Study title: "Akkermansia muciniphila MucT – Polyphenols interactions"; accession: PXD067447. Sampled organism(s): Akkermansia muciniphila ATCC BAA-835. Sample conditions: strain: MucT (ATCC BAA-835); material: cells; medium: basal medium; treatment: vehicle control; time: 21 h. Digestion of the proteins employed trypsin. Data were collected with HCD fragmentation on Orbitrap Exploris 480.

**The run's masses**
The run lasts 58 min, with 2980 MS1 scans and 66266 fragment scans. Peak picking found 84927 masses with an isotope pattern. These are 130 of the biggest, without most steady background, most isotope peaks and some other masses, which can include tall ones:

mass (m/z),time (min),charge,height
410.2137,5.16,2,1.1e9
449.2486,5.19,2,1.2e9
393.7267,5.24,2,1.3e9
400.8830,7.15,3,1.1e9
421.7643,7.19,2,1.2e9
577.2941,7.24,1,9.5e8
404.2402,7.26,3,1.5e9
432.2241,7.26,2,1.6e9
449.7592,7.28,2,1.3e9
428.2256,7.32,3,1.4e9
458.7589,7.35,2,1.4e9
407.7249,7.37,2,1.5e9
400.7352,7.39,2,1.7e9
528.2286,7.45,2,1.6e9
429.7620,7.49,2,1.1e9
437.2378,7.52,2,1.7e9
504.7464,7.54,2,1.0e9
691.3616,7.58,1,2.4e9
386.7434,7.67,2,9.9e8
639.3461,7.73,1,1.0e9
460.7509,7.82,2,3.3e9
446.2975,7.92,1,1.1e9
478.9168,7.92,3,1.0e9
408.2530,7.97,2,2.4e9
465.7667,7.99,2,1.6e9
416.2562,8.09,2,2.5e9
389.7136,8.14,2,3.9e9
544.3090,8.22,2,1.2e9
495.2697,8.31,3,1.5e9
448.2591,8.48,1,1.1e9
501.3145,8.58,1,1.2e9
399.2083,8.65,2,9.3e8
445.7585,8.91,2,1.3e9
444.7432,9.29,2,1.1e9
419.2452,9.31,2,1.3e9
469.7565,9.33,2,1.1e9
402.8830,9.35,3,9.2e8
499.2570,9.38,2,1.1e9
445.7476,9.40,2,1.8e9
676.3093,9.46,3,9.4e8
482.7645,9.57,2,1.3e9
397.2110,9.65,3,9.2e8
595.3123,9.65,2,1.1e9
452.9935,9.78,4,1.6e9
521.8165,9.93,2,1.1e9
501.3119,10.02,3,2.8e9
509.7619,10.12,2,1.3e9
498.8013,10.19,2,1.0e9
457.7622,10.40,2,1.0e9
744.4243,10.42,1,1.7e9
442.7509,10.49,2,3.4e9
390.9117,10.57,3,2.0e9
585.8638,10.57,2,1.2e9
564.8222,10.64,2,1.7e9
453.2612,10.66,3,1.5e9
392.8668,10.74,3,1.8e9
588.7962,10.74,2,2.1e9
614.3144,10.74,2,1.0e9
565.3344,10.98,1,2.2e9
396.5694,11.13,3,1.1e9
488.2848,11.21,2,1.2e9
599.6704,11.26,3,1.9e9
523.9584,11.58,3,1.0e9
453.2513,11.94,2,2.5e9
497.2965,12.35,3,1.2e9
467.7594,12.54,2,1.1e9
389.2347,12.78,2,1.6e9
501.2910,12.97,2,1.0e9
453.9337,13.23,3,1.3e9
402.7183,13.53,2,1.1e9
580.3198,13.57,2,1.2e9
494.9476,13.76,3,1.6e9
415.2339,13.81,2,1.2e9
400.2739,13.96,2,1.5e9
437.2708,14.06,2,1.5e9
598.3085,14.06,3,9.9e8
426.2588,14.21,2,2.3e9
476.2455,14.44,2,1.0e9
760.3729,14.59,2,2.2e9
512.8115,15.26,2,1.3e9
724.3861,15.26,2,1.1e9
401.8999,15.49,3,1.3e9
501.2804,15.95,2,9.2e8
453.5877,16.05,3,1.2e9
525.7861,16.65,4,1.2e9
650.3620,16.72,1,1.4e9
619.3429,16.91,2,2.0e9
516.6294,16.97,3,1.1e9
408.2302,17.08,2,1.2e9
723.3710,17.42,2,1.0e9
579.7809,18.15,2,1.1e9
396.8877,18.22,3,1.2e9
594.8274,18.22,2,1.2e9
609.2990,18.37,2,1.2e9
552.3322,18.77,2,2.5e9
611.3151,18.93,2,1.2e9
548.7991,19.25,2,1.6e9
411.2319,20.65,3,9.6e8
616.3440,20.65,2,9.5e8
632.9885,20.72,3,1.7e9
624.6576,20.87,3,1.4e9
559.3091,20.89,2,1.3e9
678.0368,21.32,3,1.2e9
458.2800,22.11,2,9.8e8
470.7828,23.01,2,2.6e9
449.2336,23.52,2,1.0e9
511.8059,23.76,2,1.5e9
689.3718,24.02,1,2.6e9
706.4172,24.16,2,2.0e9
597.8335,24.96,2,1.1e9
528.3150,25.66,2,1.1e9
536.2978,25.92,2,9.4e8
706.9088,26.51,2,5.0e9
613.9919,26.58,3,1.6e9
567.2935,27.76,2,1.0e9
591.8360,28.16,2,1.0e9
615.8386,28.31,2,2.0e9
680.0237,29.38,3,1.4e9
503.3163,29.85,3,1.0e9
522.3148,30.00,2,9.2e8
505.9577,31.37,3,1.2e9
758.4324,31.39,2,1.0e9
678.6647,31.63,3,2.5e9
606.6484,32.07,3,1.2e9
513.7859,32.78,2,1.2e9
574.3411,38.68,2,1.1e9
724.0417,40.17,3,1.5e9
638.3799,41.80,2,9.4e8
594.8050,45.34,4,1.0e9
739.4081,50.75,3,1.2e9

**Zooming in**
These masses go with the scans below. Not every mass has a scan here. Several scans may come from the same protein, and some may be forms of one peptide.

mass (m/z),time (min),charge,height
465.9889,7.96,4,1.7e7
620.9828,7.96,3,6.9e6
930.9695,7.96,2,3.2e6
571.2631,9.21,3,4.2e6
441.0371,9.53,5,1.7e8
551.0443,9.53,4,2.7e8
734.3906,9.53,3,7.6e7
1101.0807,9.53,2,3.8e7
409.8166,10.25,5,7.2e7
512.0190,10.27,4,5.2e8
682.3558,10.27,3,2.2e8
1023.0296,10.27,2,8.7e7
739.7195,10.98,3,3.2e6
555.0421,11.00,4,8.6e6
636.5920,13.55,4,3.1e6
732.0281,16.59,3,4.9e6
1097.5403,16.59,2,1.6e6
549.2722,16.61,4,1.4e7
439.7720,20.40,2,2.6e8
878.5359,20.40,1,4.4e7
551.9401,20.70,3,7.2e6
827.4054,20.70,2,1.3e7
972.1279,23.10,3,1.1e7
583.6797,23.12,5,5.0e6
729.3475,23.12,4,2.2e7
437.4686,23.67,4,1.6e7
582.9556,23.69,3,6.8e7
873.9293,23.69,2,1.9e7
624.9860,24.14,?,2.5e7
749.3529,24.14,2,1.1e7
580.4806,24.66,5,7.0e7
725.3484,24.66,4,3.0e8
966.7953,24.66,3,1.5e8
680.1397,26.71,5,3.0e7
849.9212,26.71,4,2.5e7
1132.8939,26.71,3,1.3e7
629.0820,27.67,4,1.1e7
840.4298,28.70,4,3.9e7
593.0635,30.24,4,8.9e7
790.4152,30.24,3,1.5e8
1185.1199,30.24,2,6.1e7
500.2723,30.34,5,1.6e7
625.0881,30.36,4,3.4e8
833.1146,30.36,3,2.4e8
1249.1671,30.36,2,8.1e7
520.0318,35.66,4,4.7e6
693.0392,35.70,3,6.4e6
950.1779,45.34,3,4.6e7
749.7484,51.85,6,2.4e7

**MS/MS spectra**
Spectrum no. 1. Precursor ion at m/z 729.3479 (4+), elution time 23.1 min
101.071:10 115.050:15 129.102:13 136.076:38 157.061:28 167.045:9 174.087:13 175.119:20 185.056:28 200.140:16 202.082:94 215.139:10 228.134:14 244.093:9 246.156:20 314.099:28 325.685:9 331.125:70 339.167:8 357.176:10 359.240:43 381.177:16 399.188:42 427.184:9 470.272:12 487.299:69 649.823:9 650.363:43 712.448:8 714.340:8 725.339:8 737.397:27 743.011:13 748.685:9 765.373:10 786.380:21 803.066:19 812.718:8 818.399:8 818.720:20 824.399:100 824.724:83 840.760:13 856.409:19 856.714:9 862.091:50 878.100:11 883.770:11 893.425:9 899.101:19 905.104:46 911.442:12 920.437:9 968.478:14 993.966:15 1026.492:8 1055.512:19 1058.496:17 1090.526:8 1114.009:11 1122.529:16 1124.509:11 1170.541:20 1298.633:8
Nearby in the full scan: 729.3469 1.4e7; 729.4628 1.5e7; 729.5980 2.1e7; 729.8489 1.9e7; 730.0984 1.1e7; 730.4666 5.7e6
Peak identities:
mz,ion
175.119,y1
246.156,y2
359.240,y3
487.299,y4
650.363,y5
325.685,y5^2
737.397,y6
968.478,y9
1055.512,y10
1170.541,y11
1298.633,y12
649.823,y12^2
714.340,y13^2
920.437,y16^2
993.966,y17^2
1058.496,y18^2
1122.529,y19^2
748.685,y19^3
786.380,y20^3
824.399,y21^3
862.091,y22^3
905.104,y23^3
202.082,b2
331.125,b3
470.272,y4-NH3
1026.492,y18-CH4SO^2
1090.526,y19-CH4SO^2
1114.009,y19-NH3^2
185.056,b2-NH3
314.099,b3-NH3
427.184,b4-NH3
174.087,a2
200.140,internal-IN-CO
228.134,internal-IN
244.093,internal-NE
339.167,internal-NEI-H2O
357.176,internal-NEI
101.071,Imm-Q
136.076,Imm-Y
Rank 1: SNEINLQEFKM[Oxidation]HEKDSGSSSYQIAR 99%

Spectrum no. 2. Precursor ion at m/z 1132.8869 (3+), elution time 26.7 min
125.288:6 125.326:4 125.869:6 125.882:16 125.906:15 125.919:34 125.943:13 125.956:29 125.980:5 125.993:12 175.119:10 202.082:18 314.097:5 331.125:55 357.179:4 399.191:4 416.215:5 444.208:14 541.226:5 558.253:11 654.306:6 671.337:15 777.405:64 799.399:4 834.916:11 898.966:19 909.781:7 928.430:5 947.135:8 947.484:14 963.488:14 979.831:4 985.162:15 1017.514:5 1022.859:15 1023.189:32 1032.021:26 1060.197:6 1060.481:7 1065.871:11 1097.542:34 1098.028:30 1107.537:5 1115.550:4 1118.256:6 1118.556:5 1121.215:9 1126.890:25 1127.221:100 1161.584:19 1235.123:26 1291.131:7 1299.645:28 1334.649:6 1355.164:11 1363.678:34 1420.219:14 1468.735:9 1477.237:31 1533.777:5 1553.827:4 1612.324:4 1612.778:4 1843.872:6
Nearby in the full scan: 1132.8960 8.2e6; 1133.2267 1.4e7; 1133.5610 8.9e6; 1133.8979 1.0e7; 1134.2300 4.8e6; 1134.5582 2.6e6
Against scan 1, the neutral mass is about 482.28 Da heavier. The peaks in common include scan 1's b2, b3 and y1. Shifted by that mass, divided by the ion's charge: scan 1's y16^2 to 1161.584 (y20^2 here), y17^2 to 1235.123 (y21^2 here), y18^2 to 1299.645 (y22^2 here), y19^2 to 1363.678 (y23^2 here), y22^3 to 1022.859 (y26^3 here).
Peak identities:
mz,ion
175.119,y1
1553.827,y14
777.405,y14^2
834.916,y15^2
898.966,y16^2
963.488,y17^2
1032.021,y18^2
1097.542,y19^2
1161.584,y20^2
1235.123,y21^2
1299.645,y22^2
1363.678,y23^2
1420.219,y24^2
1477.237,y25^2
1533.777,y26^2
1022.859,y26^3
1065.871,y27^3
202.082,b2
331.125,b3
444.208,b4
558.253,b5
671.337,b6
799.399,b7
928.430,b8
1334.649,b11
1843.872,b15
1291.131,y22-NH3^2
1355.164,y23-NH3^2
1468.735,y25-NH3^2
314.097,b3-NH3
541.226,b5-NH3
654.306,b6-NH3
416.215,a4
1126.890,prec-H2O^3
1127.221,prec-NH3^3
357.179,internal-NEI
1023.189,y26^3 isotope
Rank 1: SNEINLQEFKMHEKDSGSSSYQIARLTQR 90%

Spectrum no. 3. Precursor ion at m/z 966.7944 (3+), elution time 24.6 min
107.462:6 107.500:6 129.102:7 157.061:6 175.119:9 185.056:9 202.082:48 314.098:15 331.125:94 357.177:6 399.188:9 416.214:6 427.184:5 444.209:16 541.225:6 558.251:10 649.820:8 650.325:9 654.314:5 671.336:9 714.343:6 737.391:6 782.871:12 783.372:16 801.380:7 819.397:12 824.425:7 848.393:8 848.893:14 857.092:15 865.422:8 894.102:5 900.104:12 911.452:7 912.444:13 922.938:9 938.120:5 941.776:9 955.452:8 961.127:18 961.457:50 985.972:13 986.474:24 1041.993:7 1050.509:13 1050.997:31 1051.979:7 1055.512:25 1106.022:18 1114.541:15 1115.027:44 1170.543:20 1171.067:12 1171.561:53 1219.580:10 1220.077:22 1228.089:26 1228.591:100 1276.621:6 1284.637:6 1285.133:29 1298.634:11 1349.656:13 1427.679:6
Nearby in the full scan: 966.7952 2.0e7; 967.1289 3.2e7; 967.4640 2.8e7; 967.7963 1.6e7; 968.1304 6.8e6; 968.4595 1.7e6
Compared with scan 1, the neutral mass is about 16.00 Da lighter. Shared peaks include that scan's b3, y1, y6, y10, y11, y12, y12^2 and y13^2. Shifted by that mass, divided by the ion's charge: scan 1's y16^2 to 912.444, y17^2 to 985.972.
Peak identities:
mz,ion
175.119,y1
737.391,y6
824.425,y7
911.452,y8
1055.512,y10
1170.543,y11
1298.634,y12
649.820,y12^2
1427.679,y13
714.343,y13^2
782.871,y14^2
848.393,y15^2
912.444,y16^2
985.972,y17^2
1171.067,y20^2
1228.089,y21^2
1284.637,y22^2
202.082,b2
331.125,b3
444.209,b4
558.251,b5
671.336,b6
1219.580,y21-NH3^2
185.056,b2-NH3
314.098,b3-NH3
427.184,b4-NH3
541.225,b5-NH3
654.314,b6-NH3
416.214,a4
961.127,prec-NH3^3
357.177,internal-NEI
650.325,y12^2 isotope
783.372,y14^2 isotope
848.893,y15^2 isotope
961.457,prec-NH3^3 isotope
986.474,y17^2 isotope
1220.077,y21-NH3^2 isotope
Rank 1: SNEINLQEFKMHEKDSGSSSYQIAR 99%

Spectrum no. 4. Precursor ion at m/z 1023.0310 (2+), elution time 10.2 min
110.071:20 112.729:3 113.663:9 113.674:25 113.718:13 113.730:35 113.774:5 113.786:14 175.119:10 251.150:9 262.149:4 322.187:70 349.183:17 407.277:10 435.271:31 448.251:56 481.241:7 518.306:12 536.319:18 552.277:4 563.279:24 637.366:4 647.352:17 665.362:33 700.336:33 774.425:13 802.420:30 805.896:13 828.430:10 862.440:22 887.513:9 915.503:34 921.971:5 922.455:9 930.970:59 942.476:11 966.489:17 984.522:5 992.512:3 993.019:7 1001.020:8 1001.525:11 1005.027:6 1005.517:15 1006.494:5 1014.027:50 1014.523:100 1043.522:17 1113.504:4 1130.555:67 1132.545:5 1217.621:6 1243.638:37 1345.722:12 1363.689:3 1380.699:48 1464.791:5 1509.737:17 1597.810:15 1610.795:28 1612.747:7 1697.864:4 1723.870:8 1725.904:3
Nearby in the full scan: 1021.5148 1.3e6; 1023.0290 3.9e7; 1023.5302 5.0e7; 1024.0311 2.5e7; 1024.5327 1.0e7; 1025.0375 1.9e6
Peak identities:
mz,ion
175.119,y1
262.149,y2
349.183,y3
448.251,y4
563.279,y5
700.336,y6
828.430,y7
942.476,y8
1043.522,y9
1130.555,y10
1243.638,y11
1380.699,y12
1509.737,y13
1610.795,y14
805.896,y14^2
1723.870,y15
862.440,y15^2
930.970,y16^2
966.489,y17^2
322.187,b3
435.271,b4
536.319,b5
665.362,b6
802.420,b7
915.503,b8
1217.621,b11
1345.722,b12
1597.810,b14
921.971,y16-H2O^2
922.455,y16-NH3^2
518.306,b5-H2O
647.352,b6-H2O
984.522,b9-H2O
407.277,a4
637.366,a6
774.425,a7
887.513,a8
1014.027,prec-H2O^2
1014.523,prec-NH3^2
251.150,internal-HL
481.241,internal-HLTE
110.071,Imm-H
Rank 1: IAHLTEHLSTNKHDVSSR 99%

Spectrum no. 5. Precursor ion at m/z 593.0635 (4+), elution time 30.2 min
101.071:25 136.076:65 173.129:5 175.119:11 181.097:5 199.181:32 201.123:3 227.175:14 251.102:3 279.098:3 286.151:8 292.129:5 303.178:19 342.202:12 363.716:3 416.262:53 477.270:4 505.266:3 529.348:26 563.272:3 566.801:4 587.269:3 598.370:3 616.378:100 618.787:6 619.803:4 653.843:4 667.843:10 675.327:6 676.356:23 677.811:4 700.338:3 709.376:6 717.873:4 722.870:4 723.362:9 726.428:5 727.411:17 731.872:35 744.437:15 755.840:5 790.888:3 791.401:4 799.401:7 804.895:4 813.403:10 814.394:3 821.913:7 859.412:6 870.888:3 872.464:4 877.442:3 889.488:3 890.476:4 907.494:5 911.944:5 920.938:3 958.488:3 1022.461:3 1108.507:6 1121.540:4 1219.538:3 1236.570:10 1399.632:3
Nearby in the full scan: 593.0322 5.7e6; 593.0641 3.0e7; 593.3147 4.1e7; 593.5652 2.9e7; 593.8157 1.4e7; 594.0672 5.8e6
Peak identities:
mz,ion
175.119,y1
303.178,y2
416.262,y3
529.348,y4
616.378,y5
744.437,y6
907.494,y7
227.175,b2
342.202,b3
505.266,b4
566.801,b9^2
667.843,b11^2
731.872,b12^2
813.403,b13^2
286.151,y2-NH3
598.370,y5-H2O
726.428,y6-H2O
727.411,y6-NH3
363.716,y6-H2O^2
889.488,y7-H2O
890.476,y7-NH3
722.870,b12-H2O^2
723.362,b12-NH3^2
804.895,b13-NH3^2
911.944,b15-H2O^2
199.181,a2
477.270,a4
173.129,internal-SL-CO
201.123,internal-SL
251.102,internal-DY-CO
279.098,internal-DY
292.129,internal-QY
101.071,Imm-Q
136.076,Imm-Y
Rank 1: LLDYVKREDMAQYQSLIQR 99%

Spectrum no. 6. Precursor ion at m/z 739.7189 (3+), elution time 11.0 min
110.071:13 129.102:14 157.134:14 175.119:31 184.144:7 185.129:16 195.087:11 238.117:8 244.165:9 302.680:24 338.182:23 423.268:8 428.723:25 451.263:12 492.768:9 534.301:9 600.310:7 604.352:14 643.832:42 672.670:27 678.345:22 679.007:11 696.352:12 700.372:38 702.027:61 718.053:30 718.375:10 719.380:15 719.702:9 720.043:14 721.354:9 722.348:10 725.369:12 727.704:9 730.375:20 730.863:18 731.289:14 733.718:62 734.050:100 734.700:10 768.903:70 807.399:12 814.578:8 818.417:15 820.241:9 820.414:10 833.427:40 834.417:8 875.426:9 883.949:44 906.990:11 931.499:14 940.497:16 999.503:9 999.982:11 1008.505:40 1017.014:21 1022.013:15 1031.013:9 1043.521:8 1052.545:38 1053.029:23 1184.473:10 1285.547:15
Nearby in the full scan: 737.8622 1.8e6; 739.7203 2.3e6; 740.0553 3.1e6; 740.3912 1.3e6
Relative to scan 4, this peptide measures about 172.09 Da heavier. The peaks in common include that scan's y1. Shifted by that mass, divided by the ion's charge: scan 4's y16^2 to 1017.014 (y17^2 here), y17^2 to 1052.545 (y18^2 here).
Peak identities:
mz,ion
175.119,y1
604.352,y5
302.680,y5^2
719.380,y6
428.723,y7^2
492.768,y8^2
600.310,y10^2
643.832,y11^2
700.372,y12^2
768.903,y13^2
833.427,y14^2
883.949,y15^2
940.497,y16^2
1017.014,y17^2
678.345,y17^3
1052.545,y18^2
702.027,y18^3
185.129,b2
338.182,b3
451.263,b4
818.417,b7
931.499,b8
807.399,b14^2
1022.013,b18^2
875.426,y15-NH3^2
1008.505,y17-NH3^2
1043.521,y18-H2O^2
534.301,b5-H2O
157.134,a2
423.268,a4
733.718,prec-H2O^3
734.050,prec-NH3^3
110.071,Imm-H
Rank 1: IAH[Oxidation]LTEHLSTNKHDVSSRR 90%

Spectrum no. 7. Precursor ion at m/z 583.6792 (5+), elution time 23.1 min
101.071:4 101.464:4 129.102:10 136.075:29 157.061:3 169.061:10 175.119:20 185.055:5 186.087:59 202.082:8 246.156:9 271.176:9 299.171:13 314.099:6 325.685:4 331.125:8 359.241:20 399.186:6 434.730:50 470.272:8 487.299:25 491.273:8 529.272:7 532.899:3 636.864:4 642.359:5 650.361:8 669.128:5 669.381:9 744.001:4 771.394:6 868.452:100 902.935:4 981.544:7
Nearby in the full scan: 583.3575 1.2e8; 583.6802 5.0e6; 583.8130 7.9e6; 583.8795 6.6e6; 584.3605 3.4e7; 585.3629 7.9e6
The same neutral mass as scan 1, at another charge and at about the same time. Recurring here: scan 1's b2, b3, y1, y2, y3, y4, y5 and y5^2.
Peak identities:
mz,ion
175.119,y1
246.156,y2
359.241,y3
487.299,y4
650.361,y5
325.685,y5^2
202.082,b2
331.125,b3
470.272,y4-NH3
185.055,b2-NH3
314.099,b3-NH3
101.071,Imm-Q
136.075,Imm-Y
Rank 1: SNEINLQEFKM[Oxidation]HEKDSGSSSYQIAR 90%
Probable second peptide in the scan: GQIPELPQER, 2+, precursor 583.81. Ions: b2 186.087, b3 299.171, y4 529.272, y5 642.359, y7 868.452, y8 981.544

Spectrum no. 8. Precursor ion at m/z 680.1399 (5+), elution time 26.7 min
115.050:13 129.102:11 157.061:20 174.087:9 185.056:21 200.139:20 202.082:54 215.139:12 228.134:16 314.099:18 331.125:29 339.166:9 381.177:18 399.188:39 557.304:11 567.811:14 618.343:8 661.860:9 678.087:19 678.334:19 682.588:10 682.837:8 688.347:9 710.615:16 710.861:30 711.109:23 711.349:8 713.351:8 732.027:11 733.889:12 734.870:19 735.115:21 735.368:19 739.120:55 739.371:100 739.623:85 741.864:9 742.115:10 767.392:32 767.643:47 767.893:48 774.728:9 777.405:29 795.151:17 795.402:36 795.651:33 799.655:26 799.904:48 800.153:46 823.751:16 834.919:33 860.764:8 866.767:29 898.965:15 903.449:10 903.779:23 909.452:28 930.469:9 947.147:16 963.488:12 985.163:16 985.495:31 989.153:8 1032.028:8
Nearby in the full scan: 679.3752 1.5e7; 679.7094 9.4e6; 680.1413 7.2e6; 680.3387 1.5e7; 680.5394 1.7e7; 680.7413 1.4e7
Same neutral mass as scan 2, at another charge and at about the same time. Recurring here: that scan's b2, b3, y14^2, y15^2, y16^2, y17^2 and y18^2.
Peak identities:
mz,ion
618.343,y10^2
661.860,y11^2
733.889,y13^2
777.405,y14^2
834.919,y15^2
898.965,y16^2
963.488,y17^2
1032.028,y18^2
688.347,y18^3
732.027,y19^3
774.728,y20^3
823.751,y21^3
866.767,y22^3
909.452,y23^3
947.147,y24^3
985.163,y25^3
202.082,b2
331.125,b3
185.056,b2-NH3
314.099,b3-NH3
174.087,a2
985.495,y25^3 isotope
Rank 1: SNEINLQEFKMHEKDSGSSSYQIARLTQR 99%

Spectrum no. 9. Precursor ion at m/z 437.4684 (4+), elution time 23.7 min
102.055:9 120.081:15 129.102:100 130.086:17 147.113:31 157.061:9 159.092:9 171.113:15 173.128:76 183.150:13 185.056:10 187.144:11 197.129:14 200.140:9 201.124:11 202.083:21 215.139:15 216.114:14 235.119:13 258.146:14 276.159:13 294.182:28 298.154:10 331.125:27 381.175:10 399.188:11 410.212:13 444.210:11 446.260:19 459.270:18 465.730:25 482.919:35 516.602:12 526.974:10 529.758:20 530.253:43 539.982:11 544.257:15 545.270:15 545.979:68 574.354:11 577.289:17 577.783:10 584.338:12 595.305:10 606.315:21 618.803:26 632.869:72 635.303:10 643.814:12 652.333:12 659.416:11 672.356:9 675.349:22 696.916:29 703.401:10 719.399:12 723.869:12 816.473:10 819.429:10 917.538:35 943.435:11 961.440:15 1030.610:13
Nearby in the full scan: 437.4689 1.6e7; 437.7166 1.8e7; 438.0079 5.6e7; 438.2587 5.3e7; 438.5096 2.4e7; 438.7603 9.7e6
Relative to scan 3, this peptide measures about 1151.52 Da lighter. The peaks in common include that scan's b2, b3 and b4. Shifted by that mass, divided by the ion's charge: that scan's y12 to 147.113 (y1 here), y13 to 276.159 (y2 here), y17^2 to 410.212 (y6^2 here), y20^2 to 595.305 (y9^2 here), y21^2 to 652.333 (y10^2 here).
Peak identities:
mz,ion
147.113,y1
276.159,y2
544.257,y4
672.356,y5
819.429,y6
410.212,y6^2
595.305,y9^2
652.333,y10^2
202.083,b2
331.125,b3
444.210,b4
129.102,y1-H2O
130.086,y1-NH3
258.146,y2-H2O
465.730,y7-H2O^2
529.758,y8-H2O^2
530.253,y8-NH3^2
643.814,y10-NH3^2
185.056,b2-NH3
102.055,Imm-E
120.081,Imm-F
Rank 1: SNEINLQEFKMHEK 99%
Probable second peptide in the scan: LGWKPHITLEKGLEK, 4+, precursor 438.01. Ions: b2 171.113, y4 446.260, y5 574.354, y6 703.401, b6 719.399, y8 917.538, y9 1030.610

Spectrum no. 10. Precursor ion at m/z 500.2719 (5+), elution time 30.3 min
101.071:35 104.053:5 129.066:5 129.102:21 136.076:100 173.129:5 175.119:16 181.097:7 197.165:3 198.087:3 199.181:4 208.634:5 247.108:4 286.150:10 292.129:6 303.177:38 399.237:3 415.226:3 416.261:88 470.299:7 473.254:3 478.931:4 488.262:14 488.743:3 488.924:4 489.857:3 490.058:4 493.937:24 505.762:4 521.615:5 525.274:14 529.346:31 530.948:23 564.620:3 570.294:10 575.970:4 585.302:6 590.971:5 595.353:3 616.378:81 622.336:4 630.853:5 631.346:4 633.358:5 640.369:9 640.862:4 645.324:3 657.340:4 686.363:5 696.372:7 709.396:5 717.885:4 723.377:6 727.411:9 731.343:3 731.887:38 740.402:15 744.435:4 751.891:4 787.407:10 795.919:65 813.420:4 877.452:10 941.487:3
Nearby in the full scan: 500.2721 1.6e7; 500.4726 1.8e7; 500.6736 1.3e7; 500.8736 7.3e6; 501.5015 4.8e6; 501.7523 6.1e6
Against scan 5, this peptide measures about 128.10 Da heavier. The peaks in common include scan 5's y1, y2, y3, y4, y5 and y6. Shifted by that mass, divided by the ion's charge: that scan's b3 to 470.299 (b4 here), b4 to 633.358 (b5 here), b9^2 to 630.853 (b10^2 here), b11^2 to 731.887 (b12^2 here), b12^2 to 795.919 (b13^2 here).
Peak identities:
mz,ion
175.119,y1
303.177,y2
416.261,y3
208.634,y3^2
529.346,y4
616.378,y5
744.435,y6
470.299,b4
633.358,b5
630.853,b10^2
696.372,b11^2
731.887,b12^2
488.262,b12^3
795.919,b13^2
530.948,b13^3
877.452,b14^2
585.302,b14^3
941.487,b15^2
286.150,y2-NH3
399.237,y3-NH3
727.411,y6-NH3
723.377,b12-NH3^2
787.407,b13-NH3^2
292.129,internal-QY
101.071,Imm-Q
104.053,Imm-M
136.076,Imm-Y
Rank 1: KLLDYVKREDMAQYQSLIQR 99%

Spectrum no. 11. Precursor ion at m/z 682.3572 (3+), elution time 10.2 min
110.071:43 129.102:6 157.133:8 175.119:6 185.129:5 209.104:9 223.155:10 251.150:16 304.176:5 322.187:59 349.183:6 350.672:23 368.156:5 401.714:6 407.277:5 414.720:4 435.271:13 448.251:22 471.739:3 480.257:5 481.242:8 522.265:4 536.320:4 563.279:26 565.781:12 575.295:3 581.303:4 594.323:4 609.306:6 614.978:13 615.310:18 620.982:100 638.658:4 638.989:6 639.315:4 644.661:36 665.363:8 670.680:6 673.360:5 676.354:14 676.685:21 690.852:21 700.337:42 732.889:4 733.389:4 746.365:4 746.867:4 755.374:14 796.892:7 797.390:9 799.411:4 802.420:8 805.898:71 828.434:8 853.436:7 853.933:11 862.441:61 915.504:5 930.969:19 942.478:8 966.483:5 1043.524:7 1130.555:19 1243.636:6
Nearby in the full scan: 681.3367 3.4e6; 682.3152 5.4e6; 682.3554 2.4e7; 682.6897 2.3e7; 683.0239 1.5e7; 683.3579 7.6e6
The same neutral mass as scan 4, in a different charge state and at about the same time. Shared peaks include scan 4's y8, y9, y10, y11, y14^2, y15^2, y16^2 and y17^2.
Peak identities:
mz,ion
175.119,y1
349.183,y3
448.251,y4
563.279,y5
700.337,y6
350.672,y6^2
828.434,y7
414.720,y7^2
942.478,y8
471.739,y8^2
1043.524,y9
522.265,y9^2
1130.555,y10
565.781,y10^2
1243.636,y11
690.852,y12^2
755.374,y13^2
805.898,y14^2
862.441,y15^2
575.295,y15^3
930.969,y16^2
620.982,y16^3
966.483,y17^2
644.661,y17^3
185.129,b2
322.187,b3
435.271,b4
536.320,b5
665.363,b6
802.420,b7
401.714,b7^2
915.504,b8
673.360,b12^2
799.411,b14^2
746.365,y13-H2O^2
746.867,y13-NH3^2
796.892,y14-H2O^2
797.390,y14-NH3^2
853.436,y15-H2O^2
853.933,y15-NH3^2
304.176,b3-H2O
732.889,b13-H2O^2
157.133,a2
407.277,a4
676.354,prec-H2O^3
676.685,prec-NH3^3
209.104,internal-AH
223.155,internal-HL-CO
251.150,internal-HL
368.156,internal-TEH
480.257,internal-KHDV
481.242,internal-HLTE
110.071,Imm-H
733.389,b13-H2O^2 isotope
Rank 1: IAHLTEHLSTNKHDVSSR 99%

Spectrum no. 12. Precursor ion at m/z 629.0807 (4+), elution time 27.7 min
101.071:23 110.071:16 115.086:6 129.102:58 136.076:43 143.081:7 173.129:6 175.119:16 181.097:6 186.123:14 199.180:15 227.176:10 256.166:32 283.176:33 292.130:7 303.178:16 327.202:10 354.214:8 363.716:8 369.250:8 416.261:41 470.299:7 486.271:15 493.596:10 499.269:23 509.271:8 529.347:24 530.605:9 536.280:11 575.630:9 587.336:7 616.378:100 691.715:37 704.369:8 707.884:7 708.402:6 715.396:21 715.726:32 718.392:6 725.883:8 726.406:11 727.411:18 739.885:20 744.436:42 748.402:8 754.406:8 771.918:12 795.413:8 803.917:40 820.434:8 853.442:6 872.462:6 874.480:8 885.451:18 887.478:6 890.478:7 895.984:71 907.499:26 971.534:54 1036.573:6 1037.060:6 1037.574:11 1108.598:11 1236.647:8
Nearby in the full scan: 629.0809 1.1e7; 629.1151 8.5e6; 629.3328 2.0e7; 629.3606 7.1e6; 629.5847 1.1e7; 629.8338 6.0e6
Compared with scan 10, this peptide measures about 15.97 Da heavier. Recurring here: that scan's b4, y1, y2, y3, y4, y5 and y6. Shifted by that mass, divided by the ion's charge: that scan's b11^2 to 704.369, b12^2 to 739.885, b12^3 to 493.596, b13^2 to 803.917, b13^3 to 536.280.
Peak identities:
mz,ion
175.119,y1
303.178,y2
416.261,y3
529.347,y4
616.378,y5
744.436,y6
907.499,y7
470.299,b4
704.369,b11^2
739.885,b12^2
493.596,b12^3
803.917,b13^2
536.280,b13^3
885.451,b14^2
727.411,y6-NH3
363.716,y6-H2O^2
890.478,y7-NH3
715.396,b6-NH3
795.413,b13-NH3^2
199.180,internal-LL-CO
227.176,internal-LL
292.130,internal-QY
101.071,Imm-Q
136.076,Imm-Y
Rank 1: KLLDYVKREDM[Oxidation]AQYQSLIQR 90%

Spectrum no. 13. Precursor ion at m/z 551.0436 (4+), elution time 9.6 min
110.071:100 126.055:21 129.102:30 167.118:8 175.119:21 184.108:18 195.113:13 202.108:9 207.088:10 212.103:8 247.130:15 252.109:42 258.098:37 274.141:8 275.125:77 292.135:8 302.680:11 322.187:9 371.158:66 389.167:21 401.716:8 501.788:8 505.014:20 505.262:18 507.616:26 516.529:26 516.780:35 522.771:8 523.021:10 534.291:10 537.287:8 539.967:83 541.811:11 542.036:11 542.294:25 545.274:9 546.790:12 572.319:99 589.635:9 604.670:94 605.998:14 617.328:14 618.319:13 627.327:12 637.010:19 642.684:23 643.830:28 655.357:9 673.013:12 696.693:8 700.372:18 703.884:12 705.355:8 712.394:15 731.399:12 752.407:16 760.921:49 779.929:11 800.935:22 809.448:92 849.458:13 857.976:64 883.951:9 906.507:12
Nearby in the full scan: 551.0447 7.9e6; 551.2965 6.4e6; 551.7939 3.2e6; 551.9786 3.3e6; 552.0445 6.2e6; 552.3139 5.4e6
Compared with scan 6, this peptide measures about 15.99 Da lighter. Shared peaks include that scan's y1, y5^2, y11^2, y12^2 and y15^2. Moved by the same mass, divided by the ion's charge: that scan's b3 to 322.187, y17^3 to 673.013, y18^3 to 696.693.
Peak identities:
mz,ion
175.119,y1
302.680,y5^2
643.830,y11^2
700.372,y12^2
883.951,y15^2
589.635,y15^3
627.327,y16^3
673.013,y17^3
505.014,y17^4
696.693,y18^3
522.771,y18^4
322.187,b3
401.716,b7^2
167.118,b2-H2O
546.790,prec-NH3^4
110.071,Imm-H
505.262,y17^4 isotope
523.021,y18^4 isotope
Rank 1: IAHLTEHLSTNKHDVSSRR 90%; alternatively HHNPPPPPPRPPHRPQWR isolated at M+1 5%
More than one peptide fits the precursor and some of the fragments.

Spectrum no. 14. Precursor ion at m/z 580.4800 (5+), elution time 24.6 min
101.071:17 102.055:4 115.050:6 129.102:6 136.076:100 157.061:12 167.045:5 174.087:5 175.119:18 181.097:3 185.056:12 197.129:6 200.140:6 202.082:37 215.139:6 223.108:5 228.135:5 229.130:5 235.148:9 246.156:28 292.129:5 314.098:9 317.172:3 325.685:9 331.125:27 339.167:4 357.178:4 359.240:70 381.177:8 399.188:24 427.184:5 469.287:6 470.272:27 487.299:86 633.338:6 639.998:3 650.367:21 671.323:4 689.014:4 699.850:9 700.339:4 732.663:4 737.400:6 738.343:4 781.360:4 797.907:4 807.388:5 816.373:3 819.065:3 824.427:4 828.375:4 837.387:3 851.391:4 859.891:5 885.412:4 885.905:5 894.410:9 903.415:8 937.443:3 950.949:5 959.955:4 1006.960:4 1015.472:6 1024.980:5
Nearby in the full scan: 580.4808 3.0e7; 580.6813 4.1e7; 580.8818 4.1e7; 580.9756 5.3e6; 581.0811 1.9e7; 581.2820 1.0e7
The same neutral mass as scan 3, at another charge and at about the same time. Recurring here: that scan's b2, b3, y1, y6 and y7.
Peak identities:
mz,ion
175.119,y1
246.156,y2
359.240,y3
487.299,y4
650.367,y5
325.685,y5^2
737.400,y6
824.427,y7
819.065,y21^3
202.082,b2
331.125,b3
229.130,y2-NH3
469.287,y4-H2O
470.272,y4-NH3
633.338,y5-NH3
317.172,y5-NH3^2
185.056,b2-NH3
314.098,b3-NH3
427.184,b4-NH3
174.087,a2
200.140,internal-IN-CO
228.135,internal-IN
292.129,internal-YQ
339.167,internal-NEI-H2O
357.178,internal-NEI
101.071,Imm-Q
102.055,Imm-E
136.076,Imm-Y
Rank 1: SNEINLQEFKMHEKDSGSSSYQIAR 90%

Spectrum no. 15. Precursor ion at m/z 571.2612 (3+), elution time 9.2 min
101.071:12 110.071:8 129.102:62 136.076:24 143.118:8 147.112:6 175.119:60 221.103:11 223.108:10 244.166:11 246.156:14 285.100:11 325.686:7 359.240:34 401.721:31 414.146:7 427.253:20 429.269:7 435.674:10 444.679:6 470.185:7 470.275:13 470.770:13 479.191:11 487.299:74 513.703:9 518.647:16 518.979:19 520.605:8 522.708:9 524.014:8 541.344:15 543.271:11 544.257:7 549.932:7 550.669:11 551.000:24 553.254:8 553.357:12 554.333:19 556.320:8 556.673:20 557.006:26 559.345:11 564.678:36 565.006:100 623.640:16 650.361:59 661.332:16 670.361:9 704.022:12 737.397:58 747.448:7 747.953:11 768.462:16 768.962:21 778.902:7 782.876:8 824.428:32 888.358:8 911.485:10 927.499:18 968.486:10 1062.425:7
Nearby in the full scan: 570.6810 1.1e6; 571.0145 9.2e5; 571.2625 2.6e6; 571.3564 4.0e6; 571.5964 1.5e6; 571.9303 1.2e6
Against scan 7, the neutral mass is about 1202.60 Da lighter. Shared peaks include scan 7's y1, y2, y3, y4, y5 and y5^2.
Peak identities:
mz,ion
175.119,y1
246.156,y2
359.240,y3
487.299,y4
650.361,y5
325.686,y5^2
737.397,y6
824.428,y7
968.486,y9
782.876,y14^2
285.100,b2
414.146,b3
888.358,b8
444.679,b8^2
1062.425,b10
470.275,y4-NH3
221.103,b2-CH4SO
435.674,b8-H2O^2
479.191,b9-H2O^2
522.708,b10-H2O^2
549.932,prec-CH4SO^3
101.071,Imm-Q
110.071,Imm-H
136.076,Imm-Y
Rank 1: M[Oxidation]HEKDSGSSSYQIAR 99%

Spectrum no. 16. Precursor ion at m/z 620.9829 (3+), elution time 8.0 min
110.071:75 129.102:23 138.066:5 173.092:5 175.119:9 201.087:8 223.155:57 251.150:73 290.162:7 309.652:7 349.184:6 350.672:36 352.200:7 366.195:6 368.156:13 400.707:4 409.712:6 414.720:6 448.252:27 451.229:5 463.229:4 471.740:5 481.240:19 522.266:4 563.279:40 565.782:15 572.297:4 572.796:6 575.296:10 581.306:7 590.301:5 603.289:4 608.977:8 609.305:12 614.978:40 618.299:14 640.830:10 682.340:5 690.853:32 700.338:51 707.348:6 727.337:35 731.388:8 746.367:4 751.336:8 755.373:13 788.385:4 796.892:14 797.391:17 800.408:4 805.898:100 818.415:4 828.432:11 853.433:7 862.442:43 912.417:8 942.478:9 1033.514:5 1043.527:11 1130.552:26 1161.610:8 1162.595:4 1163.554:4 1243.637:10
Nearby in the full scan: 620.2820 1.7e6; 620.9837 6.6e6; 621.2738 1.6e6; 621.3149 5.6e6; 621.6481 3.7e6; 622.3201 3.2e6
Relative to scan 4, the neutral mass is about 184.12 Da lighter. Shared peaks include scan 4's y6, y7, y8, y9, y10, y11, y14^2 and y15^2. Shifted by that mass: scan 4's b4 to 251.150 (b2 here), b5 to 352.200 (b3 here), b6 to 481.240 (b4 here), b7 to 618.299 (b5 here), b8 to 731.388 (b6 here).
Peak identities:
mz,ion
175.119,y1
349.184,y3
448.252,y4
563.279,y5
700.338,y6
350.672,y6^2
828.432,y7
414.720,y7^2
942.478,y8
471.740,y8^2
1043.527,y9
522.266,y9^2
1130.552,y10
565.782,y10^2
1243.637,y11
690.853,y12^2
755.373,y13^2
805.898,y14^2
862.442,y15^2
575.296,y15^3
251.150,b2
352.200,b3
481.240,b4
618.299,b5
309.652,b5^2
731.388,b6
366.195,b6^2
818.415,b7
409.712,b7^2
1033.514,b9
1161.610,b10
581.306,b10^2
707.348,b12^2
800.408,b14^2
746.367,y13-H2O^2
796.892,y14-H2O^2
797.391,y14-NH3^2
853.433,y15-H2O^2
463.229,b4-H2O
400.707,b7-H2O^2
451.229,b8-H2O^2
572.297,b10-H2O^2
572.796,b10-NH3^2
640.830,b11-H2O^2
223.155,a2
590.301,a5
614.978,prec-H2O^3
368.156,internal-TEH
110.071,Imm-H
Rank 1: HLTEHLSTNKHDVSSR 99%

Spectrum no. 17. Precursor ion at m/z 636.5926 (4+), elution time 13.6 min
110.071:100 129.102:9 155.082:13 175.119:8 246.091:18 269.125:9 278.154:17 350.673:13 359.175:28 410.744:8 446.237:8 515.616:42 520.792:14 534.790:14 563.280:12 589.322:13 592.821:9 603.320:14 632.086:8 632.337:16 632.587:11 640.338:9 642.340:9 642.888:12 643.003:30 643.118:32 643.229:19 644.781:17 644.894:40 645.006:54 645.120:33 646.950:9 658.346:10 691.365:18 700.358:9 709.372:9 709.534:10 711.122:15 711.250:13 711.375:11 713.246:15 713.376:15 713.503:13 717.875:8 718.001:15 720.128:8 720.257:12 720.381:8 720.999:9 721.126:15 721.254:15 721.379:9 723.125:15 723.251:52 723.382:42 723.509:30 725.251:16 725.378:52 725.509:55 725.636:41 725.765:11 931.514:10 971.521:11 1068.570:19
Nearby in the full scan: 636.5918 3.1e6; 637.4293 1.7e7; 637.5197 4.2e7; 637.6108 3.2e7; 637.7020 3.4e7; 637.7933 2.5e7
Relative to scan 11, the neutral mass is about 498.29 Da heavier. The peaks in common include that scan's y1, y5 and y6^2.
Peak identities:
mz,ion
175.119,y1
563.280,y5
350.673,y6^2
410.744,b7^2
642.340,b11-NH3^2
632.086,prec-H2O^4
632.337,prec-NH3^4
110.071,Imm-H
632.587,prec-NH3^4 isotope
Rank 1: LTQRIAHLTEHLSTNKHDVSSR 60%

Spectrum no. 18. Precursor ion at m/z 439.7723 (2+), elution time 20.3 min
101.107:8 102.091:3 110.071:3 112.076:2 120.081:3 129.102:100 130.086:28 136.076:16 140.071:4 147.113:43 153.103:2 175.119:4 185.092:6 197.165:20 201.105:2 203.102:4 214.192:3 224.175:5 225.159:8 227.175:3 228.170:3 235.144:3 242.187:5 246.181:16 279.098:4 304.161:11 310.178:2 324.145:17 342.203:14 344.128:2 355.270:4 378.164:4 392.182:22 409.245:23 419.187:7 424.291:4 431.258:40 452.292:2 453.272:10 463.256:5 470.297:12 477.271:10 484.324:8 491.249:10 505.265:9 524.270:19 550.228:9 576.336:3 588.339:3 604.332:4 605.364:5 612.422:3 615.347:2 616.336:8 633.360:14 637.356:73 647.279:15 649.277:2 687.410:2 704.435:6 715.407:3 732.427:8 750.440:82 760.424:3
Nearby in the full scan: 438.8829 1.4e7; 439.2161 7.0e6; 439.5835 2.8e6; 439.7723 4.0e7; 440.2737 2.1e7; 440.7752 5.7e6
Peak identities:
mz,ion
147.113,y1
246.181,y2
409.245,y3
524.270,y4
637.356,y5
750.440,y6
242.187,b2
355.270,b3
470.297,b4
633.360,b5
732.427,b6
129.102,y1-H2O
130.086,y1-NH3
228.170,y2-H2O
310.178,y5-H2O^2
224.175,b2-H2O
225.159,b2-NH3
453.272,b4-NH3
615.347,b5-H2O
616.336,b5-NH3
715.407,b6-NH3
101.107,a1
214.192,a2
605.364,a5
704.435,a6
431.258,prec-NH3^2
227.175,internal-LL
279.098,internal-DY
342.203,internal-LLD
378.164,internal-DYV
392.182,internal-LDY
491.249,internal-LDYV
505.265,internal-LLDY
136.076,Imm-Y
Rank 1: KLLDYVK 99%

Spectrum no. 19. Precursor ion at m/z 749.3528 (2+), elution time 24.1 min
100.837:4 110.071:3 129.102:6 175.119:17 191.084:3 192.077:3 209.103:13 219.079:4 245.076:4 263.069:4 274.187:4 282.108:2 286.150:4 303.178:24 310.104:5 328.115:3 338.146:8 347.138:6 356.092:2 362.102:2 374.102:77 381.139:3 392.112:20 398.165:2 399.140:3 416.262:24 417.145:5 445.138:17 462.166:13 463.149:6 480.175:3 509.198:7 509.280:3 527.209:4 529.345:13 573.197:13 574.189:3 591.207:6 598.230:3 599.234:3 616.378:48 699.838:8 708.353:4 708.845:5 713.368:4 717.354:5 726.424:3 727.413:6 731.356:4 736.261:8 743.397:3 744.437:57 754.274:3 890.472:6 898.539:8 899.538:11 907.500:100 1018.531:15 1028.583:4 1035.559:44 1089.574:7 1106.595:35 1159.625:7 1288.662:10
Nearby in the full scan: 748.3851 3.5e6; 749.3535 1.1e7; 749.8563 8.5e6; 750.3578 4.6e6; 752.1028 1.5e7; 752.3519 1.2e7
Compared with scan 12, this peptide measures about 1015.60 Da lighter. The peaks in common include scan 12's y1, y2, y3, y4, y5, y6 and y7.
Peak identities:
mz,ion
175.119,y1
303.178,y2
416.262,y3
529.345,y4
616.378,y5
744.437,y6
907.500,y7
1035.559,y8
1106.595,y9
245.076,b2
392.112,b3
463.149,b4
591.207,b5
754.274,b6
286.150,y2-NH3
726.424,y6-H2O
727.413,y6-NH3
890.472,y7-NH3
1018.531,y8-NH3
509.280,y8-H2O^2
1089.574,y9-NH3
328.115,b3-CH4SO
374.102,b3-H2O
445.138,b4-H2O
527.209,b5-CH4SO
573.197,b5-H2O
736.261,b6-H2O
717.354,prec-CH4SO^2
191.084,internal-M[Oxidation]A-CO
219.079,internal-M[Oxidation]A
263.069,internal-DM[Oxidation]
347.138,internal-M[Oxidation]AQ
462.166,internal-DM[Oxidation]AQ
Rank 1: EDM[Oxidation]AQYQSLIQR 99%

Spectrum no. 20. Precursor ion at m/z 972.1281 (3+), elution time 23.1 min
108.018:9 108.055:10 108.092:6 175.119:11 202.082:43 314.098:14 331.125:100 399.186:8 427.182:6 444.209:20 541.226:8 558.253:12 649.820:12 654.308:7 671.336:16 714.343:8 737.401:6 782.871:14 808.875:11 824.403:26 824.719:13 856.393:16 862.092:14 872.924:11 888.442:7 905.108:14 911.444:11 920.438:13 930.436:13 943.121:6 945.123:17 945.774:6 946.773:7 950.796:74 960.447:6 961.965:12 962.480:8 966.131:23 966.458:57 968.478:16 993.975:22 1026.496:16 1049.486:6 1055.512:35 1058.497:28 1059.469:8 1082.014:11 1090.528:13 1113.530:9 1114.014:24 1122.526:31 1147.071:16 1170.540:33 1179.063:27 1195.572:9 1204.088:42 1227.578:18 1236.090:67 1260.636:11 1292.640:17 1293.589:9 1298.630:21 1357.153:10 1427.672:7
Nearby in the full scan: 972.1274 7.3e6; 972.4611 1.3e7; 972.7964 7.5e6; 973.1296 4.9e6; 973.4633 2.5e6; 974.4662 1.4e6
The same neutral mass as scan 1, at another charge and at about the same time. Recurring here: that scan's y12^2, y13^2, y16^2, y17^2, y18^2, y19^2, y22^3 and y23^3.
Peak identities:
mz,ion
175.119,y1
737.401,y6
968.478,y9
1055.512,y10
1170.540,y11
1298.630,y12
649.820,y12^2
1427.672,y13
714.343,y13^2
782.871,y14^2
856.393,y15^2
920.438,y16^2
993.975,y17^2
1058.497,y18^2
1122.526,y19^2
1179.063,y20^2
1236.090,y21^2
1292.640,y22^2
862.092,y22^3
1357.153,y23^2
905.108,y23^3
943.121,y24^3
202.082,b2
331.125,b3
444.209,b4
558.253,b5
671.336,b6
808.875,b13^2
872.924,b14^2
930.436,b15^2
888.442,y16-CH4SO^2
1026.496,y18-CH4SO^2
1049.486,y18-H2O^2
1090.528,y19-CH4SO^2
1113.530,y19-H2O^2
1114.014,y19-NH3^2
1147.071,y20-CH4SO^2
1204.088,y21-CH4SO^2
1227.578,y21-NH3^2
1260.636,y22-CH4SO^2
314.098,b3-NH3
427.182,b4-NH3
541.226,b5-NH3
654.308,b6-NH3
950.796,prec-CH4SO^3
966.131,prec-H2O^3
966.458,prec-NH3^3
Rank 1: SNEINLQEFKM[Oxidation]HEKDSGSSSYQIAR 99%

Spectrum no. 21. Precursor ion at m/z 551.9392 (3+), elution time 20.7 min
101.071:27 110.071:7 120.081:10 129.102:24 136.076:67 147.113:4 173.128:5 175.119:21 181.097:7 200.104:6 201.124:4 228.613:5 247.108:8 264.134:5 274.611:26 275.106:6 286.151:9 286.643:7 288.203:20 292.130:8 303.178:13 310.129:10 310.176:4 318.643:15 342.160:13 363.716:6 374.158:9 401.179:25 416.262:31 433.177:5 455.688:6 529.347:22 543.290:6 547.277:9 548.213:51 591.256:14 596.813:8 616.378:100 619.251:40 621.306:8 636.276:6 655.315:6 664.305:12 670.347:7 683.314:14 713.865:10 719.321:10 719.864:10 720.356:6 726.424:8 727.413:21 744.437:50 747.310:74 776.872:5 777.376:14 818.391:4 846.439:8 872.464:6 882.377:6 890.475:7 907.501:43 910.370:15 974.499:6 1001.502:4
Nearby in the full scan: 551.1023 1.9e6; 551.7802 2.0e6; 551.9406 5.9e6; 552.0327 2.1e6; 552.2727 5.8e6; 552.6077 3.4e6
Relative to scan 19, this peptide measures about 156.10 Da heavier. The peaks in common include scan 19's y1, y2, y3, y4, y5, y6 and y7. Moved by the same mass: that scan's b2 to 401.179 (b3 here), b3 to 548.213 (b4 here), b4 to 619.251 (b5 here), b5 to 747.310 (b6 here), b6 to 910.370 (b7 here).
Peak identities:
mz,ion
175.119,y1
303.178,y2
416.262,y3
529.347,y4
616.378,y5
744.437,y6
907.501,y7
286.151,b2
401.179,b3
548.213,b4
274.611,b4^2
619.251,b5
310.129,b5^2
747.310,b6
374.158,b6^2
910.370,b7
455.688,b7^2
726.424,y6-H2O
727.413,y6-NH3
363.716,y6-H2O^2
890.475,y7-NH3
683.314,b6-CH4SO
591.256,a5
882.377,a7
173.128,internal-SL-CO
200.104,internal-AQ
201.124,internal-SL
264.134,internal-QY-CO
292.130,internal-QY
101.071,Imm-Q
136.076,Imm-Y
Rank 1: REDM[Oxidation]AQYQSLIQR 99%

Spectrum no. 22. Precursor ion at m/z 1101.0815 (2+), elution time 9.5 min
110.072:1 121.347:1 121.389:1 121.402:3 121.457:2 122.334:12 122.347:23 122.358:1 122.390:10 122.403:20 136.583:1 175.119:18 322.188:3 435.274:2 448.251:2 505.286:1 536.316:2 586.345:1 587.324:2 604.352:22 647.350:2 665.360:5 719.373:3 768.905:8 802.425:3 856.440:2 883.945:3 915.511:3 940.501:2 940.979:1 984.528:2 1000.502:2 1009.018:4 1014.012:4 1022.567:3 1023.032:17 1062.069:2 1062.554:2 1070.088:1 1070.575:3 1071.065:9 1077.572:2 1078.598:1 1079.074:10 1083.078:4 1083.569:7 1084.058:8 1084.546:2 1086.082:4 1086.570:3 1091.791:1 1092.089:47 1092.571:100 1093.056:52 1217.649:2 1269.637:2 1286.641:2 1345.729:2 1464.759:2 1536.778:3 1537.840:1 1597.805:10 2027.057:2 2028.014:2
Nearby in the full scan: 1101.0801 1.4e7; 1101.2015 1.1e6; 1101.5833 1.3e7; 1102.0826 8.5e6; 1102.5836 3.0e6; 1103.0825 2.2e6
The same neutral mass as scan 13, at another charge and at about the same time. Shared peaks include that scan's b3, y1 and y15^2.
Peak identities:
mz,ion
175.119,y1
505.286,y4
604.352,y5
719.373,y6
856.440,y7
984.528,y8
1286.641,y11
1536.778,y13
768.905,y13^2
883.945,y15^2
940.501,y16^2
1009.018,y17^2
322.188,b3
435.274,b4
536.316,b5
665.360,b6
802.425,b7
915.511,b8
1217.649,b11
1345.729,b12
1597.805,b14
2027.057,b18
1014.012,b18^2
586.345,y5-H2O
587.324,y5-NH3
1269.637,y11-NH3
1000.502,y17-NH3^2
647.350,b6-H2O
1464.759,b13-H2O
1092.089,prec-H2O^2
1092.571,prec-NH3^2
110.072,Imm-H
Rank 1: IAHLTEHLSTNKHDVSSRR 99%

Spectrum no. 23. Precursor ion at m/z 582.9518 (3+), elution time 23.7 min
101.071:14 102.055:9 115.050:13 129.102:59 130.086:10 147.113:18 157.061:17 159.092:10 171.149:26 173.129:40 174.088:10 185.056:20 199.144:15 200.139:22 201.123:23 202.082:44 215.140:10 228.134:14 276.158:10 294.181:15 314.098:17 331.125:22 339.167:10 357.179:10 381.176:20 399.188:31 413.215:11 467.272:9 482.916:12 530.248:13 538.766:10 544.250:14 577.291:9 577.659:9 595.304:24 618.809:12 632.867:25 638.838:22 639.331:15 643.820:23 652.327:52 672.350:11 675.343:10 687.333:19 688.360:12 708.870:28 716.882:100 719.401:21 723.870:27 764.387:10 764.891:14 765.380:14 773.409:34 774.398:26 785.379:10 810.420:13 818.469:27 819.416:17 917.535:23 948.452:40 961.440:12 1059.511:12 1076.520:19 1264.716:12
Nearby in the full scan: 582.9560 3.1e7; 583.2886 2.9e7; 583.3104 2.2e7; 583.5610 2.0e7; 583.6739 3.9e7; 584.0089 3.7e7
Same neutral mass as scan 9, in a different charge state and at about the same time. The peaks in common include that scan's b3, y1, y2, y4, y5, y6, y9^2 and y10^2.
Peak identities:
mz,ion
147.113,y1
276.158,y2
413.215,y3
544.250,y4
672.350,y5
819.416,y6
948.452,y7
1076.520,y8
538.766,y8^2
595.304,y9^2
652.327,y10^2
708.870,y11^2
202.082,b2
331.125,b3
129.102,y1-H2O
130.086,y1-NH3
530.248,y8-NH3^2
643.820,y10-NH3^2
764.387,y12-H2O^2
185.056,b2-NH3
314.098,b3-NH3
174.088,a2
339.167,internal-NEI-H2O
357.179,internal-NEI
101.071,Imm-Q
102.055,Imm-E
764.891,y12-H2O^2 isotope
Rank 1: SNEINLQEFKMHEK 90%

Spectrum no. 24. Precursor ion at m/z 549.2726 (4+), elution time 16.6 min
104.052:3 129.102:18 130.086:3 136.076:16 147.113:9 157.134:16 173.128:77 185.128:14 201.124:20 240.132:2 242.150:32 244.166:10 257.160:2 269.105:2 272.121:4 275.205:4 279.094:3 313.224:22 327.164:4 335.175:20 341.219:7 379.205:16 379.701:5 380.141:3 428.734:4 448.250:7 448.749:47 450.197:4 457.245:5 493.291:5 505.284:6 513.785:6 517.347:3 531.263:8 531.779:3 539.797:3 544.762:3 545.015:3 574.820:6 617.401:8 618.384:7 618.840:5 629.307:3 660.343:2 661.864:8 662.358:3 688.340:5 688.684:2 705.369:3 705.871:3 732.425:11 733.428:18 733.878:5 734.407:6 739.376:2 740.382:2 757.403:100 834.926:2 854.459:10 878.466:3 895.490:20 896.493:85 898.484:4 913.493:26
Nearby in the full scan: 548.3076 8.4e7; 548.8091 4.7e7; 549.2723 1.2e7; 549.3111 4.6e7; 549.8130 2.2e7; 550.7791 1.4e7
Relative to scan 8, this peptide measures about 1202.60 Da lighter. Shared peaks include scan 8's y11^2, y13^2, y15^2 and y18^3.
Peak identities:
mz,ion
493.291,y8^2
574.820,y9^2
661.864,y11^2
705.369,y12^2
733.878,y13^2
834.926,y15^2
688.340,y18^3
269.105,b2
380.141,b3-H2O
544.762,prec-H2O^4
545.015,prec-NH3^4
104.052,Imm-M
136.076,Imm-Y
705.871,y12^2 isotope
Rank 1: MHEKDSGSSSYQIARLTQR 90%

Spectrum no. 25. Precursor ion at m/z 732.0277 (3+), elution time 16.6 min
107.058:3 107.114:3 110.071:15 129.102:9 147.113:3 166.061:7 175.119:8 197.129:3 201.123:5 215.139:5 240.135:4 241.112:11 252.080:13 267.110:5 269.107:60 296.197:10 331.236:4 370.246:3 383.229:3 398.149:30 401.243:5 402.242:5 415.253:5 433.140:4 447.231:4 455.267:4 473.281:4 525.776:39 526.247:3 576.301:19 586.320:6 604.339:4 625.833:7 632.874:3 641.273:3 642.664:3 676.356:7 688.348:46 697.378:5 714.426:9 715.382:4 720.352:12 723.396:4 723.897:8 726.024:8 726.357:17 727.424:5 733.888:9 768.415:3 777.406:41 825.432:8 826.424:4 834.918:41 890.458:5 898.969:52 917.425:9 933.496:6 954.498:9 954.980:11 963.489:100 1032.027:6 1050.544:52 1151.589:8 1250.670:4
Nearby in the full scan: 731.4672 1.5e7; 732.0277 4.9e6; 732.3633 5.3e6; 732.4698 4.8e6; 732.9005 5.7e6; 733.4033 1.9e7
Same neutral mass as scan 24, at another charge and at about the same time. Shared peaks include that scan's b2, y13^2, y15^2 and y18^3.
Peak identities:
mz,ion
175.119,y1
733.888,y13^2
777.406,y14^2
834.918,y15^2
898.969,y16^2
963.489,y17^2
642.664,y17^3
1032.027,y18^2
688.348,y18^3
269.107,b2
398.149,b3
526.247,b4
641.273,b5
727.424,y6-NH3
890.458,y16-NH3^2
954.980,y17-NH3^2
241.112,a2
726.024,prec-H2O^3
726.357,prec-NH3^3
267.110,internal-HE
110.071,Imm-H
Rank 1: MHEKDSGSSSYQIARLTQR 90%
Probable second peptide in the scan: LTVTPQGAHLASGGR, 2+, precursor 732.90. Ions: b2 215.139, b4 415.253, y5 447.231, y7 697.378, y8 768.415, y9 825.432, y11 1050.544, y12 1151.589

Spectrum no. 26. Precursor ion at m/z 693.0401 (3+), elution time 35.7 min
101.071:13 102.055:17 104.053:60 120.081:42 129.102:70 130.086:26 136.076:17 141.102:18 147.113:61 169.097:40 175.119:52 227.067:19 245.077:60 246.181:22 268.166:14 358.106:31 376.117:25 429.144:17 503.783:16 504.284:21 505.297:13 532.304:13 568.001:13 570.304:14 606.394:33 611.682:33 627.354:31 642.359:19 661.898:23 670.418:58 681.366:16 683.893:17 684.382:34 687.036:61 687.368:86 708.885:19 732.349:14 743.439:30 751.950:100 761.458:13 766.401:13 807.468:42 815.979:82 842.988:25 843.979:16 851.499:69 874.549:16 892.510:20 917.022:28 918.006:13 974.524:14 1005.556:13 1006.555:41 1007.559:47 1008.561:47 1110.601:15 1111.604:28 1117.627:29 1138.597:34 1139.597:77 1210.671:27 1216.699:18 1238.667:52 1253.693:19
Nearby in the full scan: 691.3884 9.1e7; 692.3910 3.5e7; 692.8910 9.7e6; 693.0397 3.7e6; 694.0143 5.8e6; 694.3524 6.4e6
Peak identities:
mz,ion
175.119,y1
606.394,y10^2
670.418,y11^2
751.950,y12^2
815.979,y13^2
851.499,y14^2
568.001,y14^3
917.022,y15^2
611.682,y15^3
974.524,y16^2
245.077,b2
376.117,b3
732.349,b12^2
661.898,y11-NH3^2
743.439,y12-NH3^2
807.468,y13-NH3^2
842.988,y14-NH3^2
227.067,b2-H2O
358.106,b3-H2O
429.144,b4-H2O
102.055,a1
687.036,prec-H2O^3
687.368,prec-NH3^3
101.071,Imm-Q
104.053,Imm-M
136.076,Imm-Y
Rank 1: EDMAQYQSLIQRLGLRR 99%

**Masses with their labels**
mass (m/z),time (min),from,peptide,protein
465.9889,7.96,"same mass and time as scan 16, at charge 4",HLTEHLSTNKHDVSSR,rpsO
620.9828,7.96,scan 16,HLTEHLSTNKHDVSSR,rpsO
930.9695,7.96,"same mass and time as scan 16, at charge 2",HLTEHLSTNKHDVSSR,rpsO
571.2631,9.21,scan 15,M[Oxidation]HEKDSGSSSYQIAR,rpsO
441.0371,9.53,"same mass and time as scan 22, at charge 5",IAHLTEHLSTNKHDVSSRR,rpsO
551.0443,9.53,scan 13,IAHLTEHLSTNKHDVSSRR,rpsO
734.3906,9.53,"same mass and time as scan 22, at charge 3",IAHLTEHLSTNKHDVSSRR,rpsO
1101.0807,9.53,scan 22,IAHLTEHLSTNKHDVSSRR,rpsO
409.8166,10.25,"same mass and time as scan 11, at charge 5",IAHLTEHLSTNKHDVSSR,rpsO
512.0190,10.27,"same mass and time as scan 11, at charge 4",IAHLTEHLSTNKHDVSSR,rpsO
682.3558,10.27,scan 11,IAHLTEHLSTNKHDVSSR,rpsO
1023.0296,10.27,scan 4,IAHLTEHLSTNKHDVSSR,rpsO
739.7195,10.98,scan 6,IAH[Oxidation]LTEHLSTNKHDVSSRR,rpsO
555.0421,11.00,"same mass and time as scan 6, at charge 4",IAH[Oxidation]LTEHLSTNKHDVSSRR,rpsO
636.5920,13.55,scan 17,LTQRIAHLTEHLSTNKHDVSSR (uncertain),"rpsO, if the peptide is right"
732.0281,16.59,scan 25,MHEKDSGSSSYQIARLTQR,rpsO
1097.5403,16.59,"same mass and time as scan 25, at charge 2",MHEKDSGSSSYQIARLTQR,rpsO
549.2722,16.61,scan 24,MHEKDSGSSSYQIARLTQR,rpsO
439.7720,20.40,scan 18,KLLDYVK,rpsO
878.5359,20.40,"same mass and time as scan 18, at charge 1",KLLDYVK,rpsO
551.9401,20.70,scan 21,REDM[Oxidation]AQYQSLIQR,rpsO
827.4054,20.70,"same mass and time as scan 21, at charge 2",REDM[Oxidation]AQYQSLIQR,rpsO
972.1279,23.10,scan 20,SNEINLQEFKM[Oxidation]HEKDSGSSSYQIAR,rpsO
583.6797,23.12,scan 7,SNEINLQEFKM[Oxidation]HEKDSGSSSYQIAR,rpsO
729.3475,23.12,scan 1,SNEINLQEFKM[Oxidation]HEKDSGSSSYQIAR,rpsO
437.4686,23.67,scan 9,SNEINLQEFKMHEK,rpsO
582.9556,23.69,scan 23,SNEINLQEFKMHEK,rpsO
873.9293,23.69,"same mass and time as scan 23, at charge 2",SNEINLQEFKMHEK,rpsO
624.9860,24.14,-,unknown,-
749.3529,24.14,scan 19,EDM[Oxidation]AQYQSLIQR,rpsO
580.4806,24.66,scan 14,SNEINLQEFKMHEKDSGSSSYQIAR,rpsO
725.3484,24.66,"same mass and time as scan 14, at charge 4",SNEINLQEFKMHEKDSGSSSYQIAR,rpsO
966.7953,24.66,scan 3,SNEINLQEFKMHEKDSGSSSYQIAR,rpsO
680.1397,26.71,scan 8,SNEINLQEFKMHEKDSGSSSYQIARLTQR,rpsO
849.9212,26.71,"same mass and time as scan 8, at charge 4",SNEINLQEFKMHEKDSGSSSYQIARLTQR,rpsO
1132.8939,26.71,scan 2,SNEINLQEFKMHEKDSGSSSYQIARLTQR,rpsO
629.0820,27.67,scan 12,KLLDYVKREDM[Oxidation]AQYQSLIQR,rpsO
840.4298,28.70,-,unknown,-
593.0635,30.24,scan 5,LLDYVKREDMAQYQSLIQR,rpsO
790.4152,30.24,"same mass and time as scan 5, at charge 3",LLDYVKREDMAQYQSLIQR,rpsO
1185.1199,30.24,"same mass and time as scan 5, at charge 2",LLDYVKREDMAQYQSLIQR,rpsO
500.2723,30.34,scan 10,KLLDYVKREDMAQYQSLIQR,rpsO
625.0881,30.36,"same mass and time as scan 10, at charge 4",KLLDYVKREDMAQYQSLIQR,rpsO
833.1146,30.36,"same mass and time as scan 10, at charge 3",KLLDYVKREDMAQYQSLIQR,rpsO
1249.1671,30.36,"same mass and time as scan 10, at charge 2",KLLDYVKREDMAQYQSLIQR,rpsO
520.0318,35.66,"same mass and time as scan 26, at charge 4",EDMAQYQSLIQRLGLRR,rpsO
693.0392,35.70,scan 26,EDMAQYQSLIQRLGLRR,rpsO
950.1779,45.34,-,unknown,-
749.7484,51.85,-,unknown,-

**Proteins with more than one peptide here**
- Scans 1, 2, 3, 4, 5, 6, 7, 8, 9, 10, 11, 12, 13, 14, 15, 16, 18, 19, 20, 21, 22, 23, 24, 25 and 26: 14 peptides of Small ribosomal subunit protein uS15 (rpsO, B2UNB0). These scans cover residues 2-49 and 60-84 of its 84 residues. Scan 17 may belong here too.